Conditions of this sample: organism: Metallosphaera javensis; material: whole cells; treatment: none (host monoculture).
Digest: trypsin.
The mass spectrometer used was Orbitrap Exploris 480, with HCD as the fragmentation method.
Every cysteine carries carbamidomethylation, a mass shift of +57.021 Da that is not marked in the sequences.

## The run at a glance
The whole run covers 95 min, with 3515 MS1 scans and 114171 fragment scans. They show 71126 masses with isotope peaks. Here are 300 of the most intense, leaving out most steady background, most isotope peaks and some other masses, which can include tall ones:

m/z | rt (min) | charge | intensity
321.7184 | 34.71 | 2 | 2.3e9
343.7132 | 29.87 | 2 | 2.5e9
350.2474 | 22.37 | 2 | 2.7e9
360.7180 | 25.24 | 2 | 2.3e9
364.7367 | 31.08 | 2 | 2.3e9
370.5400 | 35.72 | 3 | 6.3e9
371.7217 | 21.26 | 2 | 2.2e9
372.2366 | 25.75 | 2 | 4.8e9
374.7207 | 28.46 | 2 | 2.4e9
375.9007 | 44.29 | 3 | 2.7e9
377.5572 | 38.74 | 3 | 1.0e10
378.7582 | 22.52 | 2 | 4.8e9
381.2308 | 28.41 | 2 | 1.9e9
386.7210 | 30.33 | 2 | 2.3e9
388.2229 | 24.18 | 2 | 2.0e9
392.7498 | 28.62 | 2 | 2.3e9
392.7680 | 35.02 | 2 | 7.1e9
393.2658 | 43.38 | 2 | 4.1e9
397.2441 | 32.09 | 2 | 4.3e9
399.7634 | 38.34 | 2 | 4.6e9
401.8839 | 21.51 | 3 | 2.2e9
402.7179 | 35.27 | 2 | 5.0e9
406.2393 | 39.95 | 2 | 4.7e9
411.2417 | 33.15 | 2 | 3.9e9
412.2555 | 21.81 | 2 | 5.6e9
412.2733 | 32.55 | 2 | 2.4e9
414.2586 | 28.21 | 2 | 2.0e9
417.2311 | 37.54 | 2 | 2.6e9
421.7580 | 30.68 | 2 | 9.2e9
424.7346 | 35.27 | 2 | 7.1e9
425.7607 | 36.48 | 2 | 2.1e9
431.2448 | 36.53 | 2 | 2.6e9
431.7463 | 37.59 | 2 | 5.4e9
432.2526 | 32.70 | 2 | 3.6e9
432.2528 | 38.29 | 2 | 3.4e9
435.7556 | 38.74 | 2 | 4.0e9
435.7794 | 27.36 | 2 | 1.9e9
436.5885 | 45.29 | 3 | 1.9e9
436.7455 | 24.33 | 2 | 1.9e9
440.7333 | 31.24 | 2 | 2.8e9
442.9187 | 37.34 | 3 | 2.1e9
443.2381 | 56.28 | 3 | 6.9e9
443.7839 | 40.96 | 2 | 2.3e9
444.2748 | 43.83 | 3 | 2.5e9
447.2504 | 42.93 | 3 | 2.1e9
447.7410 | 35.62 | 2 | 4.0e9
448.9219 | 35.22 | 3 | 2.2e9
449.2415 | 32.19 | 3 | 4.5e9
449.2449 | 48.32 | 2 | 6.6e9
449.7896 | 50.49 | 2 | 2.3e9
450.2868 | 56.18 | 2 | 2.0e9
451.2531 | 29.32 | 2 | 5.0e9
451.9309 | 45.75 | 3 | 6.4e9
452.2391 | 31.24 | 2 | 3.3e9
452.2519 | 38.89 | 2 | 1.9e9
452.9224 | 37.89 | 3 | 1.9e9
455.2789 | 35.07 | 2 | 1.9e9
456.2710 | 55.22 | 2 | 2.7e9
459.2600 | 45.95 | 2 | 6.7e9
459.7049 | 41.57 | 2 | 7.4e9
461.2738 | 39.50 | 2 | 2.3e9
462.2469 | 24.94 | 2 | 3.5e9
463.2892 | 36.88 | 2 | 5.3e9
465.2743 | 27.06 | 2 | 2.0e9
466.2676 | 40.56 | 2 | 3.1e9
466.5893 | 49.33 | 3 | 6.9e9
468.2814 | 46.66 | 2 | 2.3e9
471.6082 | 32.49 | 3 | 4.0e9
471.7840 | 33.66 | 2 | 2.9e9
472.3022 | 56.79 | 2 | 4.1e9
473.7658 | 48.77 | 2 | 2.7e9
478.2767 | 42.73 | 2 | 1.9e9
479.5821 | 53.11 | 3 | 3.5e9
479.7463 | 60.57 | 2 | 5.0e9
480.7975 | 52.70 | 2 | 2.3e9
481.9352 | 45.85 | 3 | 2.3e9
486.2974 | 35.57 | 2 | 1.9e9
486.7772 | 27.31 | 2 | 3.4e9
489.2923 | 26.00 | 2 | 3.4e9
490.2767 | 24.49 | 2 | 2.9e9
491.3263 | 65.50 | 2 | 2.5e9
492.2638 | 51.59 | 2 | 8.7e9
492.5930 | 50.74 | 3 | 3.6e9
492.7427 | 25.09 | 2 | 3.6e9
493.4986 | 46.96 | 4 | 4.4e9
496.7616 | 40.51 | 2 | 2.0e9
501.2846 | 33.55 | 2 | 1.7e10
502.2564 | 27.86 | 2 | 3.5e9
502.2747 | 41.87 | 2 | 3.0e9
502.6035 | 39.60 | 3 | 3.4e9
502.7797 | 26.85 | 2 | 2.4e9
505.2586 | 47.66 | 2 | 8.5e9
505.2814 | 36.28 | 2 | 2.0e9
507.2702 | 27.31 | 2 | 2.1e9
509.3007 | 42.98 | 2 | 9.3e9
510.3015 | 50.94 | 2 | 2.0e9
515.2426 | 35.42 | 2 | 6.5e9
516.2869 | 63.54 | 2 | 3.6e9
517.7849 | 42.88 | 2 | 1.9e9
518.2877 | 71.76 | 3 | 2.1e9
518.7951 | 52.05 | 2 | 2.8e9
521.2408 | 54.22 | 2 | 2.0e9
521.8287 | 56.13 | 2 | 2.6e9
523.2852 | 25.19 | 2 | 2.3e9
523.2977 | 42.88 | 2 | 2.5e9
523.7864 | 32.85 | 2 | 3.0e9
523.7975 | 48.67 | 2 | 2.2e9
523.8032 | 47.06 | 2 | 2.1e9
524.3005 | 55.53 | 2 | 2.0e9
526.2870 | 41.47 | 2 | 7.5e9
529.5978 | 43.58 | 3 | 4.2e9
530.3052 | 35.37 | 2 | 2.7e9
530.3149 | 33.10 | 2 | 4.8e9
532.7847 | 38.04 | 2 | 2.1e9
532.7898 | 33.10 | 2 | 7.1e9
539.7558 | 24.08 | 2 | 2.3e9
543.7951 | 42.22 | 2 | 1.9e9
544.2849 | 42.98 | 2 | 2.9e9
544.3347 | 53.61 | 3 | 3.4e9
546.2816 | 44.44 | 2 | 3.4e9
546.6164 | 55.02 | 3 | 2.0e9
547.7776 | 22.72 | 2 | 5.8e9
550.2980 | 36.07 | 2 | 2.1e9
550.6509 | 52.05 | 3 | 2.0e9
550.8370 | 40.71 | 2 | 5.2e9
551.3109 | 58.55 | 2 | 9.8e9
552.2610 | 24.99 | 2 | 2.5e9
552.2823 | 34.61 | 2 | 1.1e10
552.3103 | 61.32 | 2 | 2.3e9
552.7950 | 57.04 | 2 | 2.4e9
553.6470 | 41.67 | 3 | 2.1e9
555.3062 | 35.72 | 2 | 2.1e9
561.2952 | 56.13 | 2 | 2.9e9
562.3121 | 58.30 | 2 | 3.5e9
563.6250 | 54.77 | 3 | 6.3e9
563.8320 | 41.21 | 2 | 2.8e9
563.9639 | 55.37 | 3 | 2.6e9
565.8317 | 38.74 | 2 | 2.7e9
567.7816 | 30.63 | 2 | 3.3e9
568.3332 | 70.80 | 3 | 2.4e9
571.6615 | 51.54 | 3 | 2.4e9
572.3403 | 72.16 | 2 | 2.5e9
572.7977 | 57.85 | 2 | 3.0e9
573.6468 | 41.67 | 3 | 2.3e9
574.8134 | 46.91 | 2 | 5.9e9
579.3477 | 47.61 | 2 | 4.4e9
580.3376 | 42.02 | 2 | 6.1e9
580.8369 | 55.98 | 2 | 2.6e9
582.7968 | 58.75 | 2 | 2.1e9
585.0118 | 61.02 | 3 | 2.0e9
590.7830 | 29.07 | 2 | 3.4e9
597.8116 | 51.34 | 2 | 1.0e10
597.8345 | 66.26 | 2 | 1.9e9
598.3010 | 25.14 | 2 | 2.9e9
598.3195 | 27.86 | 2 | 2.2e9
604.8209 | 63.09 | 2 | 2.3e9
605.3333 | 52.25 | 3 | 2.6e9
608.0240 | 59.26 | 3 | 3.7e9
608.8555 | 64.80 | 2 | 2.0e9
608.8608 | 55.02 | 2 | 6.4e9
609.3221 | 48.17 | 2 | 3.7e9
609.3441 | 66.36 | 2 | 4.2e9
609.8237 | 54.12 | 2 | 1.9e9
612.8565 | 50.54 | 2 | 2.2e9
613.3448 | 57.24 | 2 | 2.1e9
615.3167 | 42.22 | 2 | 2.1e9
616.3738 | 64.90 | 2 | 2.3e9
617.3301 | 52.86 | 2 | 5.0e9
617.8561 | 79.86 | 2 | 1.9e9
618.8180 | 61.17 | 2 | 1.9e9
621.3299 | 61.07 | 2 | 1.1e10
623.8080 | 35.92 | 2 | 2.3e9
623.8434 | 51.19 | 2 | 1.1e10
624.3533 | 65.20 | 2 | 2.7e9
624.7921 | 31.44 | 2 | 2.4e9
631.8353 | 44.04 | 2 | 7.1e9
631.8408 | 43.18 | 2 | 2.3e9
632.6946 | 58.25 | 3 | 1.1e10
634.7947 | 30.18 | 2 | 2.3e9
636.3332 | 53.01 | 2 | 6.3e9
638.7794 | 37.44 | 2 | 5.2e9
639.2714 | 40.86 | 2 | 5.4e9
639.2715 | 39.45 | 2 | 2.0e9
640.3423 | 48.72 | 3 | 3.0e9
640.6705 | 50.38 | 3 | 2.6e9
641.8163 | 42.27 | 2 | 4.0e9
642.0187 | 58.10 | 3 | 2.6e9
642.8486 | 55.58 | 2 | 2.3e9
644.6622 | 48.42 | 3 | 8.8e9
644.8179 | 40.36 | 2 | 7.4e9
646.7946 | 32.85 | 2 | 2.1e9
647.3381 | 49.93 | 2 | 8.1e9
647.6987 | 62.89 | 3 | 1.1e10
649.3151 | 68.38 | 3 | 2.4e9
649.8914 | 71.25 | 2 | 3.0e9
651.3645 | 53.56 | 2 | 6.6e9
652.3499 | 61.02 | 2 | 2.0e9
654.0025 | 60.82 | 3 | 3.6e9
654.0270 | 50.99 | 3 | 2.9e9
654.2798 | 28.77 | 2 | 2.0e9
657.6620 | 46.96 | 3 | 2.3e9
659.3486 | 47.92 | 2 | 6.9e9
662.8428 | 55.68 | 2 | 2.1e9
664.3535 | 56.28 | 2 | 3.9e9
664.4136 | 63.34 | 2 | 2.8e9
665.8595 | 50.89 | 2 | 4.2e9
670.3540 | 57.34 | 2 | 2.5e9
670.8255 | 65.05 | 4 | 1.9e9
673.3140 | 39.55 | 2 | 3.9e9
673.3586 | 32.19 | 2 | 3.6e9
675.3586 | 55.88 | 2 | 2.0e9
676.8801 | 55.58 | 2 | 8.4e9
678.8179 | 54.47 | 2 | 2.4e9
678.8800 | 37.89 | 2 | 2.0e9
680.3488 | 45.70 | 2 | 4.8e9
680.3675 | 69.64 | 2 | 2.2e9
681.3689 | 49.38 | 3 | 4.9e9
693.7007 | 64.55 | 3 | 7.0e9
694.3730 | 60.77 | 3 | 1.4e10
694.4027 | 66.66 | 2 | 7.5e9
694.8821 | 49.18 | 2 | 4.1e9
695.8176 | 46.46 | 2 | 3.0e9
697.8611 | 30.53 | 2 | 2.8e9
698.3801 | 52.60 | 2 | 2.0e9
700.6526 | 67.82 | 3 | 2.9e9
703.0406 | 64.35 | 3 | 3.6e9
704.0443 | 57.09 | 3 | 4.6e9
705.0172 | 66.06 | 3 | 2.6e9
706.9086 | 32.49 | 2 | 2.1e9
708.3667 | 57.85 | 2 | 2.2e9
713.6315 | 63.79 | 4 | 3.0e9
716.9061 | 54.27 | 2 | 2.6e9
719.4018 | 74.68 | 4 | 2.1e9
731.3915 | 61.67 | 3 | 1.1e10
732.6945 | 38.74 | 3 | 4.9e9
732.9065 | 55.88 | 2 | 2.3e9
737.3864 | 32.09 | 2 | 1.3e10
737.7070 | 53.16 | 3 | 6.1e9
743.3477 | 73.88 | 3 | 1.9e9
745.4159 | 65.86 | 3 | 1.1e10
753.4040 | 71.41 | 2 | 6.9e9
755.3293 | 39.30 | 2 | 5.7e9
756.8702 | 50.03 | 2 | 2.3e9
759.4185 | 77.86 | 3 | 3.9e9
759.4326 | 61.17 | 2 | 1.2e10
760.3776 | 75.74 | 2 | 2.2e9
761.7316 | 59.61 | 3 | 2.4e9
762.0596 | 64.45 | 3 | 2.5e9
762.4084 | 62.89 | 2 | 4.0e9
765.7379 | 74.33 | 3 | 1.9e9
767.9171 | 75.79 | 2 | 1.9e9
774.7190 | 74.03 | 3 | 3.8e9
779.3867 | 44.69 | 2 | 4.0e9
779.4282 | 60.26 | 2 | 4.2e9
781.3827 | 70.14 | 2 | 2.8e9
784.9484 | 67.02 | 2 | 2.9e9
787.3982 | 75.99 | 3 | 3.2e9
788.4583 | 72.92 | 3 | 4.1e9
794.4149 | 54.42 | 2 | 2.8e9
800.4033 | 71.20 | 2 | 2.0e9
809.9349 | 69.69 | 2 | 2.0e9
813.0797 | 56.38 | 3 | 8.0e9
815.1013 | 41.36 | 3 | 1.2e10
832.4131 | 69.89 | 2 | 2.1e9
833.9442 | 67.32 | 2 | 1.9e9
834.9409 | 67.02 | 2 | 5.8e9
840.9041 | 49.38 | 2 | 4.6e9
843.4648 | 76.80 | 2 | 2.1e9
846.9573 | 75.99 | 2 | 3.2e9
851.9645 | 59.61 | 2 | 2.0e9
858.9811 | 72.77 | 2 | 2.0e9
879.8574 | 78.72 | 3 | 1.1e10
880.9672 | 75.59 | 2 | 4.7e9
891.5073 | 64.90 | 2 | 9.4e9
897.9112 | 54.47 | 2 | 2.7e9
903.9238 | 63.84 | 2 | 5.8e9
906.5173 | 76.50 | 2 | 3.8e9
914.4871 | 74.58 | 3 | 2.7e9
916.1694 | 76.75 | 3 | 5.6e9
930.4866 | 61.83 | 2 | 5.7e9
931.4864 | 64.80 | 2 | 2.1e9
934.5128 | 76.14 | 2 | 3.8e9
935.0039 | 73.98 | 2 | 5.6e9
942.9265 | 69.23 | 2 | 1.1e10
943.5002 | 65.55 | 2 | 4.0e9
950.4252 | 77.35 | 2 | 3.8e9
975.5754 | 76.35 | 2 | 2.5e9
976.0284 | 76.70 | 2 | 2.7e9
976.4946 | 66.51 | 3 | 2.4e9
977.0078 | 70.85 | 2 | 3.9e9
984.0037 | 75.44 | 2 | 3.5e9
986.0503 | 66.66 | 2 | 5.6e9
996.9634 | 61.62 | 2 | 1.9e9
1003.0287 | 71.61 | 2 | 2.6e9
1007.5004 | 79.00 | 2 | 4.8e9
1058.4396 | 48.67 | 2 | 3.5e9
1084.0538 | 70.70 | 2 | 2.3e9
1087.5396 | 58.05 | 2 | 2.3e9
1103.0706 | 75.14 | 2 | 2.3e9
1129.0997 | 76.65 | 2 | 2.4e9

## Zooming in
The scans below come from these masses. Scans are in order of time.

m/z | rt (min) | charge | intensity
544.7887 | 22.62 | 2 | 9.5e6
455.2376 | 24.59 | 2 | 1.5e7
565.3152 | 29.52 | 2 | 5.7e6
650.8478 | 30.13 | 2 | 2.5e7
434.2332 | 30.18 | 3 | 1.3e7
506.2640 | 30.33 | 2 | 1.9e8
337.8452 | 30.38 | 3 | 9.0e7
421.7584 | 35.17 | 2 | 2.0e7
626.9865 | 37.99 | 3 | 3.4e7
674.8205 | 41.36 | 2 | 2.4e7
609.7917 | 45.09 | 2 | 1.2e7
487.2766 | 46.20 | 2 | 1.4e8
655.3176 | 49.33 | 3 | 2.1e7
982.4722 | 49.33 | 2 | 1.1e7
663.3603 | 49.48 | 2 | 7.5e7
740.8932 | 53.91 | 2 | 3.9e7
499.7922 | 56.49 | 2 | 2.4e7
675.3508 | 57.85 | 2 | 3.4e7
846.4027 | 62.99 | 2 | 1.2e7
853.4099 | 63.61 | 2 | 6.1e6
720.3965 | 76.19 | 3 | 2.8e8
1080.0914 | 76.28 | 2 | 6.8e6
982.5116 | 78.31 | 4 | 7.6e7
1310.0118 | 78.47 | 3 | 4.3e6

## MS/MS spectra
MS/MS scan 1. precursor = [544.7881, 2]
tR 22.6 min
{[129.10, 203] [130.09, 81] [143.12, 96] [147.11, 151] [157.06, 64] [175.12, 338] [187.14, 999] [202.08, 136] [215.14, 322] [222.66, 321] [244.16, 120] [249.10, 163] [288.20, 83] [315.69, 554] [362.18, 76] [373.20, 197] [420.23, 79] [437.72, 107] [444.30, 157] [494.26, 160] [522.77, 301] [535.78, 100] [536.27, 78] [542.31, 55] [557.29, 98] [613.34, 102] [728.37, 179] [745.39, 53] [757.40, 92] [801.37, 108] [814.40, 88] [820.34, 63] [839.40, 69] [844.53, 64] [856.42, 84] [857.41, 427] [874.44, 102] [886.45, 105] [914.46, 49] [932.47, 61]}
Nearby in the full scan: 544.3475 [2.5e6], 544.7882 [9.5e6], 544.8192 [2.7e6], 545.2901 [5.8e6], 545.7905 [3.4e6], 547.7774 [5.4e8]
Peak identities: nothing assigned
Proposed peptide: no reliable match

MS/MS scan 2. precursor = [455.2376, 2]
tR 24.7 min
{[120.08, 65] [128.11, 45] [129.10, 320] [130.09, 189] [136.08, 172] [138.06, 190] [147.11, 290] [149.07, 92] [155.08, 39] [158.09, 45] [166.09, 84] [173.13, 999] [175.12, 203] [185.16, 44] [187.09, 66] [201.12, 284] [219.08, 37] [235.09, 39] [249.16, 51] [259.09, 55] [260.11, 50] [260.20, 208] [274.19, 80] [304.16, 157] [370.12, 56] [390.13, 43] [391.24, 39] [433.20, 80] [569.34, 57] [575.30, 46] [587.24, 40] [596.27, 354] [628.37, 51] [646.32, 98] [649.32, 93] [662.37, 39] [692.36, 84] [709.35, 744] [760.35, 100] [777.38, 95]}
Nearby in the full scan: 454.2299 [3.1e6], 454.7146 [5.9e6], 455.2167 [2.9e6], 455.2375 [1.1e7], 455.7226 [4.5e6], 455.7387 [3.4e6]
Peak identities:
136.08 imm(Y)
158.09 y1-NH3+
173.13 a2+
175.12 y1+
201.12 b2+
259.09 int(EE)
304.16 y2+
433.20 y3+
596.27 y4+
709.35 y5+
Proposed peptide: TVIYEER (0.99)

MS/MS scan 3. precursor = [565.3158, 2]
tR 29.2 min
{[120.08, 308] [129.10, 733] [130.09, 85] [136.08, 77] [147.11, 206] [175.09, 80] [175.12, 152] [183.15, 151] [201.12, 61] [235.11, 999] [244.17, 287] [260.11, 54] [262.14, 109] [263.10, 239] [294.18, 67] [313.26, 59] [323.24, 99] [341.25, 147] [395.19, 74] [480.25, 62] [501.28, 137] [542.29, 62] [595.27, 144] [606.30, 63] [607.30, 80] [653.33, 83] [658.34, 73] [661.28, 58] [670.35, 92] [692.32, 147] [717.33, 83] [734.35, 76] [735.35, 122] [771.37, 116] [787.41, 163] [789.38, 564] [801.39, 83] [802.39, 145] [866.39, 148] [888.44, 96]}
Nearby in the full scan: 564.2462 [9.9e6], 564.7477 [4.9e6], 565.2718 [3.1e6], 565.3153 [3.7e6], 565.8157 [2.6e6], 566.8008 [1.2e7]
Peak identities:
120.08 imm(F)
129.10 y1-H2O+
130.09 y1-NH3+
147.11 y1+
294.18 y2+
313.26 a3+
323.24 b3-H2O+
341.25 b3+
395.19 y7++
480.25 y4+
595.27 y5+
692.32 y6+
771.37 y7-H2O+
789.38 y7+
888.44 y8+
Proposed peptide: KLVPPN[Deamidated]GEFK (0.98)

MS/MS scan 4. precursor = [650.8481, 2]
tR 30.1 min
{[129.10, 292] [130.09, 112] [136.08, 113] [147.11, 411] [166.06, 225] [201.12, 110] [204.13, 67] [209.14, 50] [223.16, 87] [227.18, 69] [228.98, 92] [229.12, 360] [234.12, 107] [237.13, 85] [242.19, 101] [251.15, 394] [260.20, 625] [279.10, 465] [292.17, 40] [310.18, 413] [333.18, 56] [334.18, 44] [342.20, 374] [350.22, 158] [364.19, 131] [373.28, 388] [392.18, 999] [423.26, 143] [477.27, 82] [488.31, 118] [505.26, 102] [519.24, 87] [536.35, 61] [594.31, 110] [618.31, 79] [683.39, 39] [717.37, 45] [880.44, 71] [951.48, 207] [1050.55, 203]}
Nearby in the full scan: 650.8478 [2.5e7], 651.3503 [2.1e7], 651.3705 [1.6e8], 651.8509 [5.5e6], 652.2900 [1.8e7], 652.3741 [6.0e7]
Peak identities:
129.10 y1-H2O+
130.09 y1-NH3+
136.08 imm(Y)
147.11 y1+
204.13 y2+
223.16 a2+
251.15 b2+
333.18 y3+
334.18 int(VAY)
342.20 b6++
350.22 b3+
519.24 y5+
594.31 y11++
618.31 y6+
683.39 b6+
717.37 y7+
880.44 y8+
951.48 y9+
1050.55 y10+
Proposed peptide: IHVAYVVGEEGK (0.99)

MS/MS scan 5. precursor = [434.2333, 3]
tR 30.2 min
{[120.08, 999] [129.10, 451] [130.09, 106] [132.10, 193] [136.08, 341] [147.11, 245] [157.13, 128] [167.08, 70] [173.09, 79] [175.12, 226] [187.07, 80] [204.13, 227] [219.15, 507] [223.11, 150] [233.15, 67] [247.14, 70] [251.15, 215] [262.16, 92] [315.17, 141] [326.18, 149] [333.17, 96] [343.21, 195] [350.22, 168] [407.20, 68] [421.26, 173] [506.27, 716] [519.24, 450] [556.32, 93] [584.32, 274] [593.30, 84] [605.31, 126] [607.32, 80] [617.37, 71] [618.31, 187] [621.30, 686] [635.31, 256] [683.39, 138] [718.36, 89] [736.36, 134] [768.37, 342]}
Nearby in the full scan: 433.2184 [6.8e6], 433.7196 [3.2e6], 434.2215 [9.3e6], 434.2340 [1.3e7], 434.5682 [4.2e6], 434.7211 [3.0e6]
Same neutral mass as scan 4, at another charge and at about the same time. Recurring here: scan 4's b2+, b3+, b6+, y1+, y2+, y3+, y5+ and y6+.
Peak identities:
129.10 y1-H2O+
130.09 y1-NH3+
136.08 imm(Y)
147.11 y1+
204.13 y2+
251.15 b2+
315.17 y3-H2O+
333.17 y3+
350.22 b3+
421.26 b4+
519.24 y5+
556.32 a5+
584.32 b5+
618.31 y6+
683.39 b6+
Proposed peptide: IHVAYVVGEEGK (0.99)

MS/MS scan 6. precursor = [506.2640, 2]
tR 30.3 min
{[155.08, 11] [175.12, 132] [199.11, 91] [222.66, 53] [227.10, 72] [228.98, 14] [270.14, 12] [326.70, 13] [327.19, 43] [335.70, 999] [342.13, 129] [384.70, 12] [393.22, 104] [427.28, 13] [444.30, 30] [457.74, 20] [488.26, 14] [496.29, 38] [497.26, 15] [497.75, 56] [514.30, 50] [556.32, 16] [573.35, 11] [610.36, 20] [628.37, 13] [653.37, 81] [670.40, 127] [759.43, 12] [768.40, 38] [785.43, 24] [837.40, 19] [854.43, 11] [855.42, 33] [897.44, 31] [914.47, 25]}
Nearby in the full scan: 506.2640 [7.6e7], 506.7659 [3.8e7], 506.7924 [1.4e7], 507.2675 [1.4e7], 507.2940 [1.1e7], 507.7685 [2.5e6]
Peak identities:
175.12 y1+
199.11 a2+
227.10 b2+
326.70 y5-H2O++
327.19 y5-NH3++
335.70 y5++
342.13 b3+
384.70 y6-NH3++
393.22 y6++
427.28 y3-NH3+
444.30 y3+
457.74 y7++
496.29 int(PELR)
497.26 precursor-H2O++
497.75 precursor-NH3++
556.32 y4-NH3+
573.35 y4+
653.37 y5-NH3+
670.40 y5+
768.40 y6-NH3+
785.43 y6+
837.40 b7+
897.44 y7-NH3+
914.47 y7+
Proposed peptide: PEDPELRR (0.99)

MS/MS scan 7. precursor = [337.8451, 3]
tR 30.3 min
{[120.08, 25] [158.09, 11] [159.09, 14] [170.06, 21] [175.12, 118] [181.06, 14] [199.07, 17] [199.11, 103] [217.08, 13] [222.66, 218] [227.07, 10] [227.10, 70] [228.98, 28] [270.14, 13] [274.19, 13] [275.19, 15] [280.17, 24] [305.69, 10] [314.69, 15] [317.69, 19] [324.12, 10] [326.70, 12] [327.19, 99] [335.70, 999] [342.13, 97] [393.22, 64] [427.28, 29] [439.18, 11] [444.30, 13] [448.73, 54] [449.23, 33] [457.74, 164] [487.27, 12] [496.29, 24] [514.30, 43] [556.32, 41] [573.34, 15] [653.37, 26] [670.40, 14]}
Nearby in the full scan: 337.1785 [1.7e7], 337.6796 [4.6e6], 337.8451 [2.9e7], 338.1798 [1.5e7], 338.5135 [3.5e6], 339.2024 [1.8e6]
The same neutral mass as scan 6, at another charge and at about the same time. Recurring here: scan 6's b3+, y1+, y3+, y4+, y5+, y5++, y6++ and y7++.
Peak identities:
158.09 y1-NH3+
175.12 y1+
199.11 a2+
222.66 y3++
227.10 b2+
324.12 b3-H2O+
326.70 y5-H2O++
327.19 y5-NH3++
335.70 y5++
342.13 b3+
393.22 y6++
427.28 y3-NH3+
439.18 b4+
444.30 y3+
448.73 y7-H2O++
449.23 y7-NH3++
457.74 y7++
496.29 int(PELR)
556.32 y4-NH3+
573.34 y4+
653.37 y5-NH3+
670.40 y5+
Proposed peptide: PEDPELRR (0.99)

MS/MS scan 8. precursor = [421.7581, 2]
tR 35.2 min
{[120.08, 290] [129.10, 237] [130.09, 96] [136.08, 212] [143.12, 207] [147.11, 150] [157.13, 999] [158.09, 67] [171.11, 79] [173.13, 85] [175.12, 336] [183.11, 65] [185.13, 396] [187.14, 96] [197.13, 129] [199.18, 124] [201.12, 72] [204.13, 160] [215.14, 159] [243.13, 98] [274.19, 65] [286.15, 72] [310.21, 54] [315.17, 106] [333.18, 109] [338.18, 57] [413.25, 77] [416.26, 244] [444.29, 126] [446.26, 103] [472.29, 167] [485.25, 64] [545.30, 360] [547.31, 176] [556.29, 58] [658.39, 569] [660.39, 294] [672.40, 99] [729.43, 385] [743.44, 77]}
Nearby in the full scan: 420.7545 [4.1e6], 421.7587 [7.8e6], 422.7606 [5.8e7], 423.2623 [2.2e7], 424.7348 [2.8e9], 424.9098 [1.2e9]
Peak identities:
157.13 a2+
158.09 y1-NH3+
175.12 y1+
185.13 b2+
215.14 int(LE-CO)
243.13 int(LE)
286.15 y2-NH3+
416.26 y3+
545.30 y4+
658.39 y5+
729.43 y6+
Proposed peptide: LALELQR (0.90)

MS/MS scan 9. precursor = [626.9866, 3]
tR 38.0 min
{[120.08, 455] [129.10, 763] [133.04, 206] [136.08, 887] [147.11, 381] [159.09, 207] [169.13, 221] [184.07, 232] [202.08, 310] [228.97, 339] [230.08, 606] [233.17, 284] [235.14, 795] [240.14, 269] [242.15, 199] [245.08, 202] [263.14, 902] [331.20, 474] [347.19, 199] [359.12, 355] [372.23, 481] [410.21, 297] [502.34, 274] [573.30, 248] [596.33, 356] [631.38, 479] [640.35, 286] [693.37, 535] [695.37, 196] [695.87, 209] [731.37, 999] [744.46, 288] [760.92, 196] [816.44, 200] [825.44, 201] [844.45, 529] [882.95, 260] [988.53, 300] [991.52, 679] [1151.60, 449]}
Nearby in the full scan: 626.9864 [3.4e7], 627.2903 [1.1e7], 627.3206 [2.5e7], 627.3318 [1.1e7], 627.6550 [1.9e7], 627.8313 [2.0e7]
Peak identities:
129.10 y1-H2O+
136.08 imm(Y)
147.11 y1+
202.08 a2+
230.08 b2+
359.12 b3+
502.34 y4+
631.38 y5+
640.35 y10++
695.37 y11-H2O++
695.87 y11-NH3++
744.46 y6+
760.92 y12++
816.44 y13-H2O++
825.44 y13++
882.95 y14++
988.53 y8+
1151.60 y9+
Proposed peptide: NN[Deamidated]ELQKYDELENKLK (0.80) or N[Deamidated]NELQKYDELENKLK (0.15)

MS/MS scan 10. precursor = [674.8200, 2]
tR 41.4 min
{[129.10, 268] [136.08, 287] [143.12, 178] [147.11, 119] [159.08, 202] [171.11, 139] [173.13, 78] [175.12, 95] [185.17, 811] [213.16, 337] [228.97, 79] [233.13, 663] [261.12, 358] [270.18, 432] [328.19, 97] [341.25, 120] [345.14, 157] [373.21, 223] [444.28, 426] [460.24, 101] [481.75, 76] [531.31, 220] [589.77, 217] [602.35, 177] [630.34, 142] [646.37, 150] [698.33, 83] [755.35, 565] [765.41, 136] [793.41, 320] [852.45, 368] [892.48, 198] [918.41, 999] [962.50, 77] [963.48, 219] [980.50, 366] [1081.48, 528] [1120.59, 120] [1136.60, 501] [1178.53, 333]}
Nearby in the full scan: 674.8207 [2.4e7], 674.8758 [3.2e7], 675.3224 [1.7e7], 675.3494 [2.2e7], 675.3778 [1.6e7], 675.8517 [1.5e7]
Peak identities:
136.08 imm(Y)
143.12 a2+
171.11 b2+
175.12 y1+
589.77 y9++
698.33 y5+
755.35 y6+
918.41 y7+
1081.48 y8+
1178.53 y9+
Proposed peptide: VAPYYGCLYSR (0.99)

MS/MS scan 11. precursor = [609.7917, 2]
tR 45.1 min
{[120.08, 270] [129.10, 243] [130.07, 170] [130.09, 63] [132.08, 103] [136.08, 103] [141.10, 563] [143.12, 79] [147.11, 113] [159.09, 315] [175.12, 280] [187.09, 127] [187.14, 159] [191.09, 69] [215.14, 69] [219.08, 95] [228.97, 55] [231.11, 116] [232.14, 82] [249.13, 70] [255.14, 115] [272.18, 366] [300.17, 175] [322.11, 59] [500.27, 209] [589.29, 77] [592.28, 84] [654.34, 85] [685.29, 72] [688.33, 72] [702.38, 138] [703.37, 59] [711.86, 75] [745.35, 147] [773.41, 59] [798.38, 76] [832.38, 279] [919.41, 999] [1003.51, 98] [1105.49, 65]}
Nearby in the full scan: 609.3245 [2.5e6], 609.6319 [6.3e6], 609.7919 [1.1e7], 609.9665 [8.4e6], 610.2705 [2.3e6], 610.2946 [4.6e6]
Peak identities:
159.09 imm(W)
175.12 y1+
255.14 y2-NH3+
272.18 y2+
300.17 b2+
500.27 y4+
688.33 y6+
745.35 y7+
832.38 y8+
919.41 y9+
1105.49 y10+
Proposed peptide: LWSSGGMPMPR (0.99)

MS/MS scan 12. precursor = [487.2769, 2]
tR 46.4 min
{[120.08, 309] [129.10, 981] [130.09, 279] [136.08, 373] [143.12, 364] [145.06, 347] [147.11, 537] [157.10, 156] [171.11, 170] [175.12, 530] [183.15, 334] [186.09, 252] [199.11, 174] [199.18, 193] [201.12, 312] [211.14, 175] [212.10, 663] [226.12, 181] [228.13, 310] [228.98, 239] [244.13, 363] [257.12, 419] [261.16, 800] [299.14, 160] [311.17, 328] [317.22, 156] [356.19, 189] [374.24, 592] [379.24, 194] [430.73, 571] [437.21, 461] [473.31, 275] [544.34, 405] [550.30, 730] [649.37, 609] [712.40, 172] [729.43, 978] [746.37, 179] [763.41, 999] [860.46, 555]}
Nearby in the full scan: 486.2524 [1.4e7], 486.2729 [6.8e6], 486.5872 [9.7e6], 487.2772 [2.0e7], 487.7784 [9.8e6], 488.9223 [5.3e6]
Peak identities:
120.08 imm(F)
175.12 y1+
183.15 a2+
211.14 b2+
311.17 int(PNV)
430.73 y7++
437.21 y3+
550.30 y4+
649.37 y5+
763.41 y6+
860.46 y7+
Proposed peptide: IPNVIFDR (0.99)

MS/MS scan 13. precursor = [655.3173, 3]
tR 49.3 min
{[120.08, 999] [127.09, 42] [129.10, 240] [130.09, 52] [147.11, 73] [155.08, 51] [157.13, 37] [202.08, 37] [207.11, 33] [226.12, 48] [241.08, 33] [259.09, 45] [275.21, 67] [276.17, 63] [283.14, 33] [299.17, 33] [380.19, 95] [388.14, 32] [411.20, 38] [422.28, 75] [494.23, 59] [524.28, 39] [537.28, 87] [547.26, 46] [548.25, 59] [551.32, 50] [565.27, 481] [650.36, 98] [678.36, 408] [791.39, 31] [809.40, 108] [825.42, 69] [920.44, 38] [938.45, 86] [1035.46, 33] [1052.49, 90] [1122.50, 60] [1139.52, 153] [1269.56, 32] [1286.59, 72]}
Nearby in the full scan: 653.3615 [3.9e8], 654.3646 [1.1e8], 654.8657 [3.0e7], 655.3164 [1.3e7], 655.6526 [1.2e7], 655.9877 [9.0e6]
Peak identities:
120.08 imm(F)
127.09 a2+
129.10 y1-H2O+
130.09 y1-NH3+
147.11 y1+
155.08 b2+
202.08 int(SN)
226.12 int(PQ)
241.08 int(EE-H2O)
259.09 int(EE)
275.21 y2+
276.17 int(FK)
283.14 int(GPQ)
299.17 int(GGAI)
380.19 b4+
388.14 int(EEE)
411.20 int(PQGGA)
422.28 y3+
494.23 b6+
524.28 int(PQGGAI)
537.28 a7+
547.26 b7-H2O+
548.25 b7-NH3+
551.32 y4+
565.27 b7+
650.36 a8+
678.36 b8+
791.39 y6-H2O+
809.40 y6+
825.42 b9+
920.44 y7-H2O+
938.45 y7+
1035.46 y8-NH3+
1052.49 y8+
1122.50 y9-NH3+
1139.52 y9+
1269.56 y10-NH3+
1286.59 y10+
Proposed peptide: PGPQGGAIFSNEEEEFKK (0.99)

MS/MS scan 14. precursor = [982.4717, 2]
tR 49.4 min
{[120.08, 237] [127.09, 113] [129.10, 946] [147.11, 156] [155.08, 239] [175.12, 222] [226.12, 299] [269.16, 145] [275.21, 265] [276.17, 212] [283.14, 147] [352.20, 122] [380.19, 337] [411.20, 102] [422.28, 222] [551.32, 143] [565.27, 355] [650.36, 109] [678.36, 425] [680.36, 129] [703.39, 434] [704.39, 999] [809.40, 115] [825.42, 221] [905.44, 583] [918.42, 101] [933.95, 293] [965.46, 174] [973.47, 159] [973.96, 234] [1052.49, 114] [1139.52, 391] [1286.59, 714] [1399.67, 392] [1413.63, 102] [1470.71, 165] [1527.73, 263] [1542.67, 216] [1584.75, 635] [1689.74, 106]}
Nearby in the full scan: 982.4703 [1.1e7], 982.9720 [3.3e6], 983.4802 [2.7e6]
The same neutral mass as scan 13, in a different charge state and at about the same time. Shared peaks include that scan's y1+, y2+, y3+, y4+, y6+, y8+, y9+ and y10+.
Peak identities:
120.08 imm(F)
127.09 a2+
129.10 y1-H2O+
147.11 y1+
155.08 b2+
226.12 int(PQ)
275.21 y2+
276.17 int(FK)
283.14 int(GPQ)
352.20 a4+
380.19 b4+
411.20 int(PQGGA)
422.28 y3+
551.32 y4+
565.27 b7+
650.36 a8+
678.36 b8+
680.36 y5+
809.40 y6+
825.42 b9+
905.44 y16++
933.95 y17++
973.47 precursor-H2O++
973.96 precursor-NH3++
1052.49 y8+
1139.52 y9+
1286.59 y10+
1399.67 y11+
1413.63 b14+
1470.71 y12+
1527.73 y13+
1542.67 b15+
1584.75 y14+
1689.74 b16+
Proposed peptide: PGPQGGAIFSNEEEEFKK (0.99)

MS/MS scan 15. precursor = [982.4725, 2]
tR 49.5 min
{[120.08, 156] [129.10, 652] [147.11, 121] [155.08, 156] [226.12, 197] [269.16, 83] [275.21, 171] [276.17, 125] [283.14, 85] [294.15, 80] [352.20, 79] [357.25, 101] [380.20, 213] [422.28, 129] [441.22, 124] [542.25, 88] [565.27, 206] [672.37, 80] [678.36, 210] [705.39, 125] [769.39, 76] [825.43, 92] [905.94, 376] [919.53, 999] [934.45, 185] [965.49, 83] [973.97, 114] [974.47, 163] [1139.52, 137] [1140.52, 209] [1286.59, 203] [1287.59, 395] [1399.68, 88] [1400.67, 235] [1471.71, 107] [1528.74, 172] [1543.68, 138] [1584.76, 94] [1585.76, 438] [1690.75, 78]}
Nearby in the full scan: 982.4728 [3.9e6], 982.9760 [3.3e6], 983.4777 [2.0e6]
Same neutral mass as scan 13, at another charge and at about the same time. The peaks in common include that scan's b7+, b8+, b9+, y1+, y2+, y3+, y9+ and y10+.
Peak identities:
120.08 imm(F)
129.10 y1-H2O+
147.11 y1+
155.08 b2+
275.21 y2+
283.14 int(GPQ)
352.20 a4+
380.20 b4+
422.28 y3+
565.27 b7+
678.36 b8+
825.43 b9+
1139.52 y9+
1286.59 y10+
1399.68 y11+
1584.76 y14+
Proposed peptide: PGPQGGAIFSNEEEEFKK (0.90)

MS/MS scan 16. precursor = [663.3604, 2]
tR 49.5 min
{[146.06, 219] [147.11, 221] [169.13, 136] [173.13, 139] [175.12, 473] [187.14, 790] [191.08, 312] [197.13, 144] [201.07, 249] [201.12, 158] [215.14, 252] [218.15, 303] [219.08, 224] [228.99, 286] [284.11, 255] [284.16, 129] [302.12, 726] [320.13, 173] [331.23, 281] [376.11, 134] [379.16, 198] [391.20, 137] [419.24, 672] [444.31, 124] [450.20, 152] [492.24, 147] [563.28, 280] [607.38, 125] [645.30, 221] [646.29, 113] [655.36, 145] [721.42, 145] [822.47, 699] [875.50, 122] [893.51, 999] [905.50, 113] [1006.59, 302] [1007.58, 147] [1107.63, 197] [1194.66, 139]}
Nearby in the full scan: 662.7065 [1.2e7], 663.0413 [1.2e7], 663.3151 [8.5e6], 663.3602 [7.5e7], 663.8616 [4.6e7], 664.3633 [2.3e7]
Peak identities:
147.11 y1+
187.14 int(TL-CO)
191.08 a2+
197.13 int(TL-H2O)
201.07 b2-H2O+
201.12 y2-NH3+
215.14 int(TL)
218.15 y2+
219.08 b2+
302.12 b3-H2O+
320.13 b3+
331.23 y3+
379.16 int(TNY)
391.20 int(NYL)
444.31 y4+
450.20 int(ATNY)
492.24 int(TNYL)
607.38 y5+
721.42 y6+
822.47 y7+
875.50 y8-H2O+
893.51 y8+
1006.59 y9+
1107.63 y10+
1194.66 y11+
Proposed peptide: MSTLATNYLIAK (0.99)

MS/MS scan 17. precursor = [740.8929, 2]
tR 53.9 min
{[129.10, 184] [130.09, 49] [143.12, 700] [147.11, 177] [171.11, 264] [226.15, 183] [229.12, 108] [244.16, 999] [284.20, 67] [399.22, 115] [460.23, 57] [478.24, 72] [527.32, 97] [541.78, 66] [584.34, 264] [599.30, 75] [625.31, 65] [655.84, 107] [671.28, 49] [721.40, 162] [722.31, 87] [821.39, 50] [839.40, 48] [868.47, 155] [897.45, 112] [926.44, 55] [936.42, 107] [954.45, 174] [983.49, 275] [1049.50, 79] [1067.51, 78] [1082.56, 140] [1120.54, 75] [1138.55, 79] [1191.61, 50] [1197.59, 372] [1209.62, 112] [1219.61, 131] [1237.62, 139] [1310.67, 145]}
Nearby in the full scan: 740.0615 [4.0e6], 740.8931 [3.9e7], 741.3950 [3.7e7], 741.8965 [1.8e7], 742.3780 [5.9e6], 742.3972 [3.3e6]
Peak identities:
129.10 y1-H2O+
130.09 y1-NH3+
143.12 a2+
147.11 y1+
171.11 b2+
226.15 y2-H2O+
229.12 int(ID)
244.16 y2+
284.20 b3+
399.22 b4+
527.32 y5+
541.78 y10++
584.34 y6+
599.30 y11++
655.84 y12++
721.40 y7+
868.47 y8+
897.45 b8+
983.49 y9+
1082.56 y10+
1120.54 b11-H2O+
1138.55 b11+
1197.59 y11+
1209.62 a12+
1219.61 b12-H2O+
1237.62 b12+
1310.67 y12+
Proposed peptide: GIIDVDFHGPSVPK (0.99)

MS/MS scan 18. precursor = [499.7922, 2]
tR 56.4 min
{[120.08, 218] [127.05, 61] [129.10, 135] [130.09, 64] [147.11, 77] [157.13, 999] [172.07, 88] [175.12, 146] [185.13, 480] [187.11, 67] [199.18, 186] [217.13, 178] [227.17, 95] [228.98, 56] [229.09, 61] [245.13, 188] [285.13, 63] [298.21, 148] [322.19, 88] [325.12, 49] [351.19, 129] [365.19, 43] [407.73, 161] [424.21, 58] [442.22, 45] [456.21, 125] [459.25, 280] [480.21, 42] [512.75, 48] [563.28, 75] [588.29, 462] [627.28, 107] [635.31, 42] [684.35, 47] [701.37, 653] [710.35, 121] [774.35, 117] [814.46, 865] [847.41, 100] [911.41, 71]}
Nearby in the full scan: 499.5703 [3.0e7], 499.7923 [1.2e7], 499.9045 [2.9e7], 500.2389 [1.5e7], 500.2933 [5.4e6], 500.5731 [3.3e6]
Peak identities:
120.08 imm(F)
157.13 a2+
175.12 y1+
185.13 b2+
199.18 int(IL-CO)
227.17 int(IL)
285.13 int(HF)
298.21 b3+
322.19 y2+
351.19 y5++
407.73 y6++
442.22 y3-NH3+
459.25 y3+
588.29 y4+
684.35 y5-NH3+
701.37 y5+
814.46 y6+
Proposed peptide: AILLEHFR (0.99)

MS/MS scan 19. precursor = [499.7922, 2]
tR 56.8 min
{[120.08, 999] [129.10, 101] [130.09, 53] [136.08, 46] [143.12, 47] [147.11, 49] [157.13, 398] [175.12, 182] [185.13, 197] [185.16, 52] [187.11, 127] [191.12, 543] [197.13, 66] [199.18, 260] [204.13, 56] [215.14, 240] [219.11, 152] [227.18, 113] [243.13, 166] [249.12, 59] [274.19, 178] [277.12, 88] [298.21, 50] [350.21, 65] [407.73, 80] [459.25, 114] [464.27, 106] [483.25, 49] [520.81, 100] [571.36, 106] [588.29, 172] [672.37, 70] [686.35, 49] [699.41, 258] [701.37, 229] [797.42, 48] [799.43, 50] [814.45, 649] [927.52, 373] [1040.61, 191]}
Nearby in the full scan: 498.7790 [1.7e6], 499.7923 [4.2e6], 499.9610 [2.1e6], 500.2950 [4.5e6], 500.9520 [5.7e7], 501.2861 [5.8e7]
The same precursor as scan 18 and at about the same time. The peaks in common include scan 18's b2+, b3+, y1+, y3+, y4+, y5+, y6+ and y6++.
Peak identities:
120.08 imm(F)
157.13 a2+
175.12 y1+
185.13 b2+
199.18 int(IL-CO)
215.14 int(LE-CO)
227.18 int(IL)
243.13 int(LE)
298.21 b3+
407.73 y6++
459.25 y3+
588.29 y4+
701.37 y5+
814.45 y6+
Proposed peptide: AILLEHFR (0.99)

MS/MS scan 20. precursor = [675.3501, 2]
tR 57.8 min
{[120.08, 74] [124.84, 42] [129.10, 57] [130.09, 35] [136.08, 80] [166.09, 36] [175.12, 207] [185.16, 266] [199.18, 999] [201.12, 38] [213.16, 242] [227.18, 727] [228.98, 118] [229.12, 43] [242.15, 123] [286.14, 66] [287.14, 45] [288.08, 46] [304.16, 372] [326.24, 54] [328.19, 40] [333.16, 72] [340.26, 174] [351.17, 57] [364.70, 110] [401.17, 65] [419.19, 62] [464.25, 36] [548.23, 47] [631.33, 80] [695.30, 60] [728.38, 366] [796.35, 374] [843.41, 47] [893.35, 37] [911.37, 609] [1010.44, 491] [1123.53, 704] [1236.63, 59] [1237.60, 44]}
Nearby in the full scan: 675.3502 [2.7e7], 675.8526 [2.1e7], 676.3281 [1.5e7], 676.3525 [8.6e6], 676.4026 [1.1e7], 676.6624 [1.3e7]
Peak identities:
120.08 imm(F)
175.12 y1+
185.16 int(LV-CO)
199.18 a2+
213.16 int(LV)
227.18 b2+
304.16 y2+
326.24 int(ILV)
328.19 int(LVD)
340.26 b3+
419.19 y3+
548.23 y4+
695.30 y5+
796.35 y6+
893.35 y7-H2O+
911.37 y7+
1010.44 y8+
1123.53 y9+
Proposed peptide: IILVDTFEDER (0.99)

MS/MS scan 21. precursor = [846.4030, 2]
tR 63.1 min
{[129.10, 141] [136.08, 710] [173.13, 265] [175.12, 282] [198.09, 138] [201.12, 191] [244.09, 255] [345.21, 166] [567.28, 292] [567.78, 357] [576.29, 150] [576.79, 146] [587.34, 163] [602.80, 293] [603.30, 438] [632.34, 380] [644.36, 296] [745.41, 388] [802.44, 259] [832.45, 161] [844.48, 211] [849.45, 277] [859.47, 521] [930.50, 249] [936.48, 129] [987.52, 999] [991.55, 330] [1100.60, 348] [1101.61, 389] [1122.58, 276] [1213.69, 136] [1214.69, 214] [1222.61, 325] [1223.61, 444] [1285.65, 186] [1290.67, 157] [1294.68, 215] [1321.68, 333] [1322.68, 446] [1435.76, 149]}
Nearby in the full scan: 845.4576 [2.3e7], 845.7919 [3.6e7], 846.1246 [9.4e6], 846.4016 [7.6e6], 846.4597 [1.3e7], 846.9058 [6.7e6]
Peak identities:
129.10 y1-H2O+
136.08 imm(Y)
244.09 b3+
587.34 y5+
644.36 y6+
745.41 y7+
844.48 y8+
991.55 y9+
1122.58 y10+
1285.65 y11+
Proposed peptide: GDAYYMFVTGPEITK (0.99)

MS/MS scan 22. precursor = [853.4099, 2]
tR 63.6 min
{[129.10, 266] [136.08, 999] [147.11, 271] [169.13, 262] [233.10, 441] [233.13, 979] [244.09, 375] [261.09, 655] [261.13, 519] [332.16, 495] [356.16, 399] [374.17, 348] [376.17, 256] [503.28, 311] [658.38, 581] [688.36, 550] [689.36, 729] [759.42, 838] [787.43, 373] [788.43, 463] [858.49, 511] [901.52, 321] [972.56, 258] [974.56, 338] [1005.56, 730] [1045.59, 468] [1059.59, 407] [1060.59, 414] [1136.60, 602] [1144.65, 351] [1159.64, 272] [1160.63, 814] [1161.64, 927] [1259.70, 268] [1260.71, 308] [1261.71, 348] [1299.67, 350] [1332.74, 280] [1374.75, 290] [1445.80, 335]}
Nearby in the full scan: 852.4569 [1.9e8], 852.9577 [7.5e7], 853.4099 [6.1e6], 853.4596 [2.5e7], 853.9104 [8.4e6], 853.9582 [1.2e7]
Compared with scan 21, this peptide measures about 14.01 Da heavier. Shared peaks include scan 21's b3+. Shifted by that mass: that scan's y6+ to 658.38, y7+ to 759.42, y8+ to 858.49, y9+ to 1005.56, y10+ to 1136.60.
Peak identities:
129.10 y1-H2O+
136.08 imm(Y)
147.11 y1+
244.09 b3+
503.28 y9++
658.38 y6+
759.42 y7+
858.49 y8+
1005.56 y9+
1136.60 y10+
1299.67 y11+
Proposed peptide: GDAYYMFVTGPE[Methyl]ITK (0.85)

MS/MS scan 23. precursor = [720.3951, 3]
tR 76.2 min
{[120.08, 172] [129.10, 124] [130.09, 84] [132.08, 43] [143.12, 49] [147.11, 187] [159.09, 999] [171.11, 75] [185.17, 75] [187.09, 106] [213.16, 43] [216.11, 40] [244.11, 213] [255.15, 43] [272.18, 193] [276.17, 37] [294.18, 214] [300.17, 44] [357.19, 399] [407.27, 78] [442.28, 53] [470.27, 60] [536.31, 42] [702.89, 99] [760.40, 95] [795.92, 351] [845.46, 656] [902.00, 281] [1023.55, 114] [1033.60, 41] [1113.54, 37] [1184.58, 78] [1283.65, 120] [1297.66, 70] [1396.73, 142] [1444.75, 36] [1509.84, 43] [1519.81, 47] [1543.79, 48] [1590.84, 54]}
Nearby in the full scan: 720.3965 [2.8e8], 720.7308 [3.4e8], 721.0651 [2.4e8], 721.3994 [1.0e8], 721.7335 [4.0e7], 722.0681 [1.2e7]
Peak identities:
120.08 imm(F)
129.10 y1-H2O+
130.09 y1-NH3+
143.12 a2+
147.11 y1+
159.09 imm(W)
171.11 b2+
185.17 int(IV-CO)
213.16 int(IV)
216.11 int(GW-CO)
244.11 int(GW)
272.18 int(WI-CO)
276.17 y2-H2O+
294.18 y2+
300.17 int(WI)
357.19 b3+
407.27 y3+
442.28 a4+
470.27 b4+
536.31 y4+
702.89 y11++
760.40 y12++
795.92 y13++
845.46 y14++
902.00 y15++
1023.55 y17++
1033.60 y8+
1519.81 y12+
1590.84 y13+
Proposed peptide: LGWIVADEEIIREVELFK (0.99)

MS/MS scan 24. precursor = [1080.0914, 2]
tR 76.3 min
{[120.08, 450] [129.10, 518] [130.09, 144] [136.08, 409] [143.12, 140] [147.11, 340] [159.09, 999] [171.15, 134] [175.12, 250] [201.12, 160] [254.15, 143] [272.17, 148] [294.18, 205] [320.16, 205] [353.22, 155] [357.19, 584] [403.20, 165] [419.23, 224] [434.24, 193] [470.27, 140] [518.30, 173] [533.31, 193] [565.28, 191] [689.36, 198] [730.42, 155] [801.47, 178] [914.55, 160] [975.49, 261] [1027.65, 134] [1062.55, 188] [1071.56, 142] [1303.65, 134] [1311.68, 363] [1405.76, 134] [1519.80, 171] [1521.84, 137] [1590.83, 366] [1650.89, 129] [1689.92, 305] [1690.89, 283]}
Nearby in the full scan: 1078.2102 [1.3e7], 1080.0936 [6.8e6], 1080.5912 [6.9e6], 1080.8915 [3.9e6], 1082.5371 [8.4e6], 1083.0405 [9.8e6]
Same neutral mass as scan 23, in a different charge state and at about the same time. Recurring here: scan 23's b3+, y1+, y2+, y12+ and y13+.
Peak identities:
120.08 imm(F)
129.10 y1-H2O+
130.09 y1-NH3+
143.12 a2+
147.11 y1+
159.09 imm(W)
294.18 y2+
357.19 b3+
518.30 y4-H2O+
1519.80 y12+
1590.83 y13+
1689.92 y14+
Proposed peptide: LGWIVADEEIIREVELFK (0.90)

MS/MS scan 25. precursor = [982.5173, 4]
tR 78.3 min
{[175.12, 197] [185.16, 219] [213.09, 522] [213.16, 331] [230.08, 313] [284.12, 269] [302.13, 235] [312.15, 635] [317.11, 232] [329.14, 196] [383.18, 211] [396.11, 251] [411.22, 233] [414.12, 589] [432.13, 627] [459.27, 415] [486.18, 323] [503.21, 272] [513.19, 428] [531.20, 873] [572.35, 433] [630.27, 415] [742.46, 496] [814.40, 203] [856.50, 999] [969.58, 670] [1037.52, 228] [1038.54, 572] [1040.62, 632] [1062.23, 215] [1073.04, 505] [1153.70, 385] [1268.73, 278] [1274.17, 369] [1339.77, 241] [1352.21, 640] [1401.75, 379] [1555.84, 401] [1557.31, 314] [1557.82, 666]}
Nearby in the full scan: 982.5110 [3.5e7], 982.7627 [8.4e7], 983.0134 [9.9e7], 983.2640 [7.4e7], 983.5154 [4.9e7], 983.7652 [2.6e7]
Peak identities:
175.12 y1+
185.16 int(VL-CO)
213.09 int(PD)
213.16 int(VL)
230.08 b3+
284.12 int(APD)
312.15 int(PDV)
411.22 int(PDVV)
459.27 y4+
572.35 y5+
742.46 y7+
856.50 y8+
969.58 y9+
1038.54 y30+++
1040.62 y10+
1062.23 y31+++
1153.70 y11+
1268.73 y12+
1274.17 y24++
1339.77 y13+
1352.21 y26++
1401.75 y27++
1555.84 y15+
1557.31 y30++
1557.82 y30++ iso1
Proposed peptide: GGDAEVVLAPDVVGVFSHEALGHLSEADLAINGILGNLR selected as M+2 (0.90)

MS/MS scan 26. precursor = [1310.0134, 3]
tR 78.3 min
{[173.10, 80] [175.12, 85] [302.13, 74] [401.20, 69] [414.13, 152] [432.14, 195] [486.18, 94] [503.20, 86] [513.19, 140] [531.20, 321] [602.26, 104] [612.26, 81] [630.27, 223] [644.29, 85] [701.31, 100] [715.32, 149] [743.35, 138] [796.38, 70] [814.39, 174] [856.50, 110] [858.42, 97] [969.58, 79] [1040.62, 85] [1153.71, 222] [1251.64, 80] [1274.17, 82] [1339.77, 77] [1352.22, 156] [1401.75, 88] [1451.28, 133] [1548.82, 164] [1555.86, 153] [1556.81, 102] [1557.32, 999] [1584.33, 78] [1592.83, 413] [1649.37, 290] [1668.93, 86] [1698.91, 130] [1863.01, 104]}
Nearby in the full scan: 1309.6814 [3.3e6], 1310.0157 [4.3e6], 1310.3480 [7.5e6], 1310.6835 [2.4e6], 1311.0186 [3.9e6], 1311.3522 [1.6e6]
Peak identities:
175.12 y1+
401.20 int(LSEA)
856.50 y8+
969.58 y9+
1040.62 y10+
1153.71 y11+
1274.17 y24++
1339.77 y13+
1352.22 y26++
1401.75 y27++
1451.28 y28++
1548.82 y30-NH3++
1555.86 y15+
1557.32 y30++
1584.33 y31-NH3++
1592.83 y31++
1649.37 y32++
1668.93 y16+
1698.91 y33++
1863.01 y18+
Proposed peptide: GGDAEVVLAPDVVGVFSHEALGHLSEADLAINGILGNLR selected as M+3 (0.90)

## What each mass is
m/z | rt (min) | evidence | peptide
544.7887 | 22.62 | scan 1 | no label
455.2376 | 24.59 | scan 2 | TVIYEER
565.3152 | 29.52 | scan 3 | KLVPPN[Deamidated]GEFK
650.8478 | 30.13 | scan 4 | IHVAYVVGEEGK
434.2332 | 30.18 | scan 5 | IHVAYVVGEEGK
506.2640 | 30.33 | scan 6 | PEDPELRR
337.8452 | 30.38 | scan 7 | PEDPELRR
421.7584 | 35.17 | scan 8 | LALELQR
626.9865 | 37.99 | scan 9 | NN[Deamidated]ELQKYDELENKLK (site uncertain)
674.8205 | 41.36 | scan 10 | VAPYYGCLYSR
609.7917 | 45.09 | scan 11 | LWSSGGMPMPR
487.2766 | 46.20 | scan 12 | IPNVIFDR
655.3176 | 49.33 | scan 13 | PGPQGGAIFSNEEEEFKK
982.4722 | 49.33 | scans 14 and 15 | PGPQGGAIFSNEEEEFKK
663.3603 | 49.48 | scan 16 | MSTLATNYLIAK
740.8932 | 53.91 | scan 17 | GIIDVDFHGPSVPK
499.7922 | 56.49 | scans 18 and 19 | AILLEHFR
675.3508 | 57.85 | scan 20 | IILVDTFEDER
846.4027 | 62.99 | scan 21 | GDAYYMFVTGPEITK
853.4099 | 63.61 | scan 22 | GDAYYMFVTGPE[Methyl]ITK
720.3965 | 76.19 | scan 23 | LGWIVADEEIIREVELFK
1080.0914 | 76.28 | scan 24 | LGWIVADEEIIREVELFK
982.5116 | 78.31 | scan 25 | GGDAEVVLAPDVVGVFSHEALGHLSEADLAINGILGNLR selected as M+2
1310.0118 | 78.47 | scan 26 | GGDAEVVLAPDVVGVFSHEALGHLSEADLAINGILGNLR selected as M+3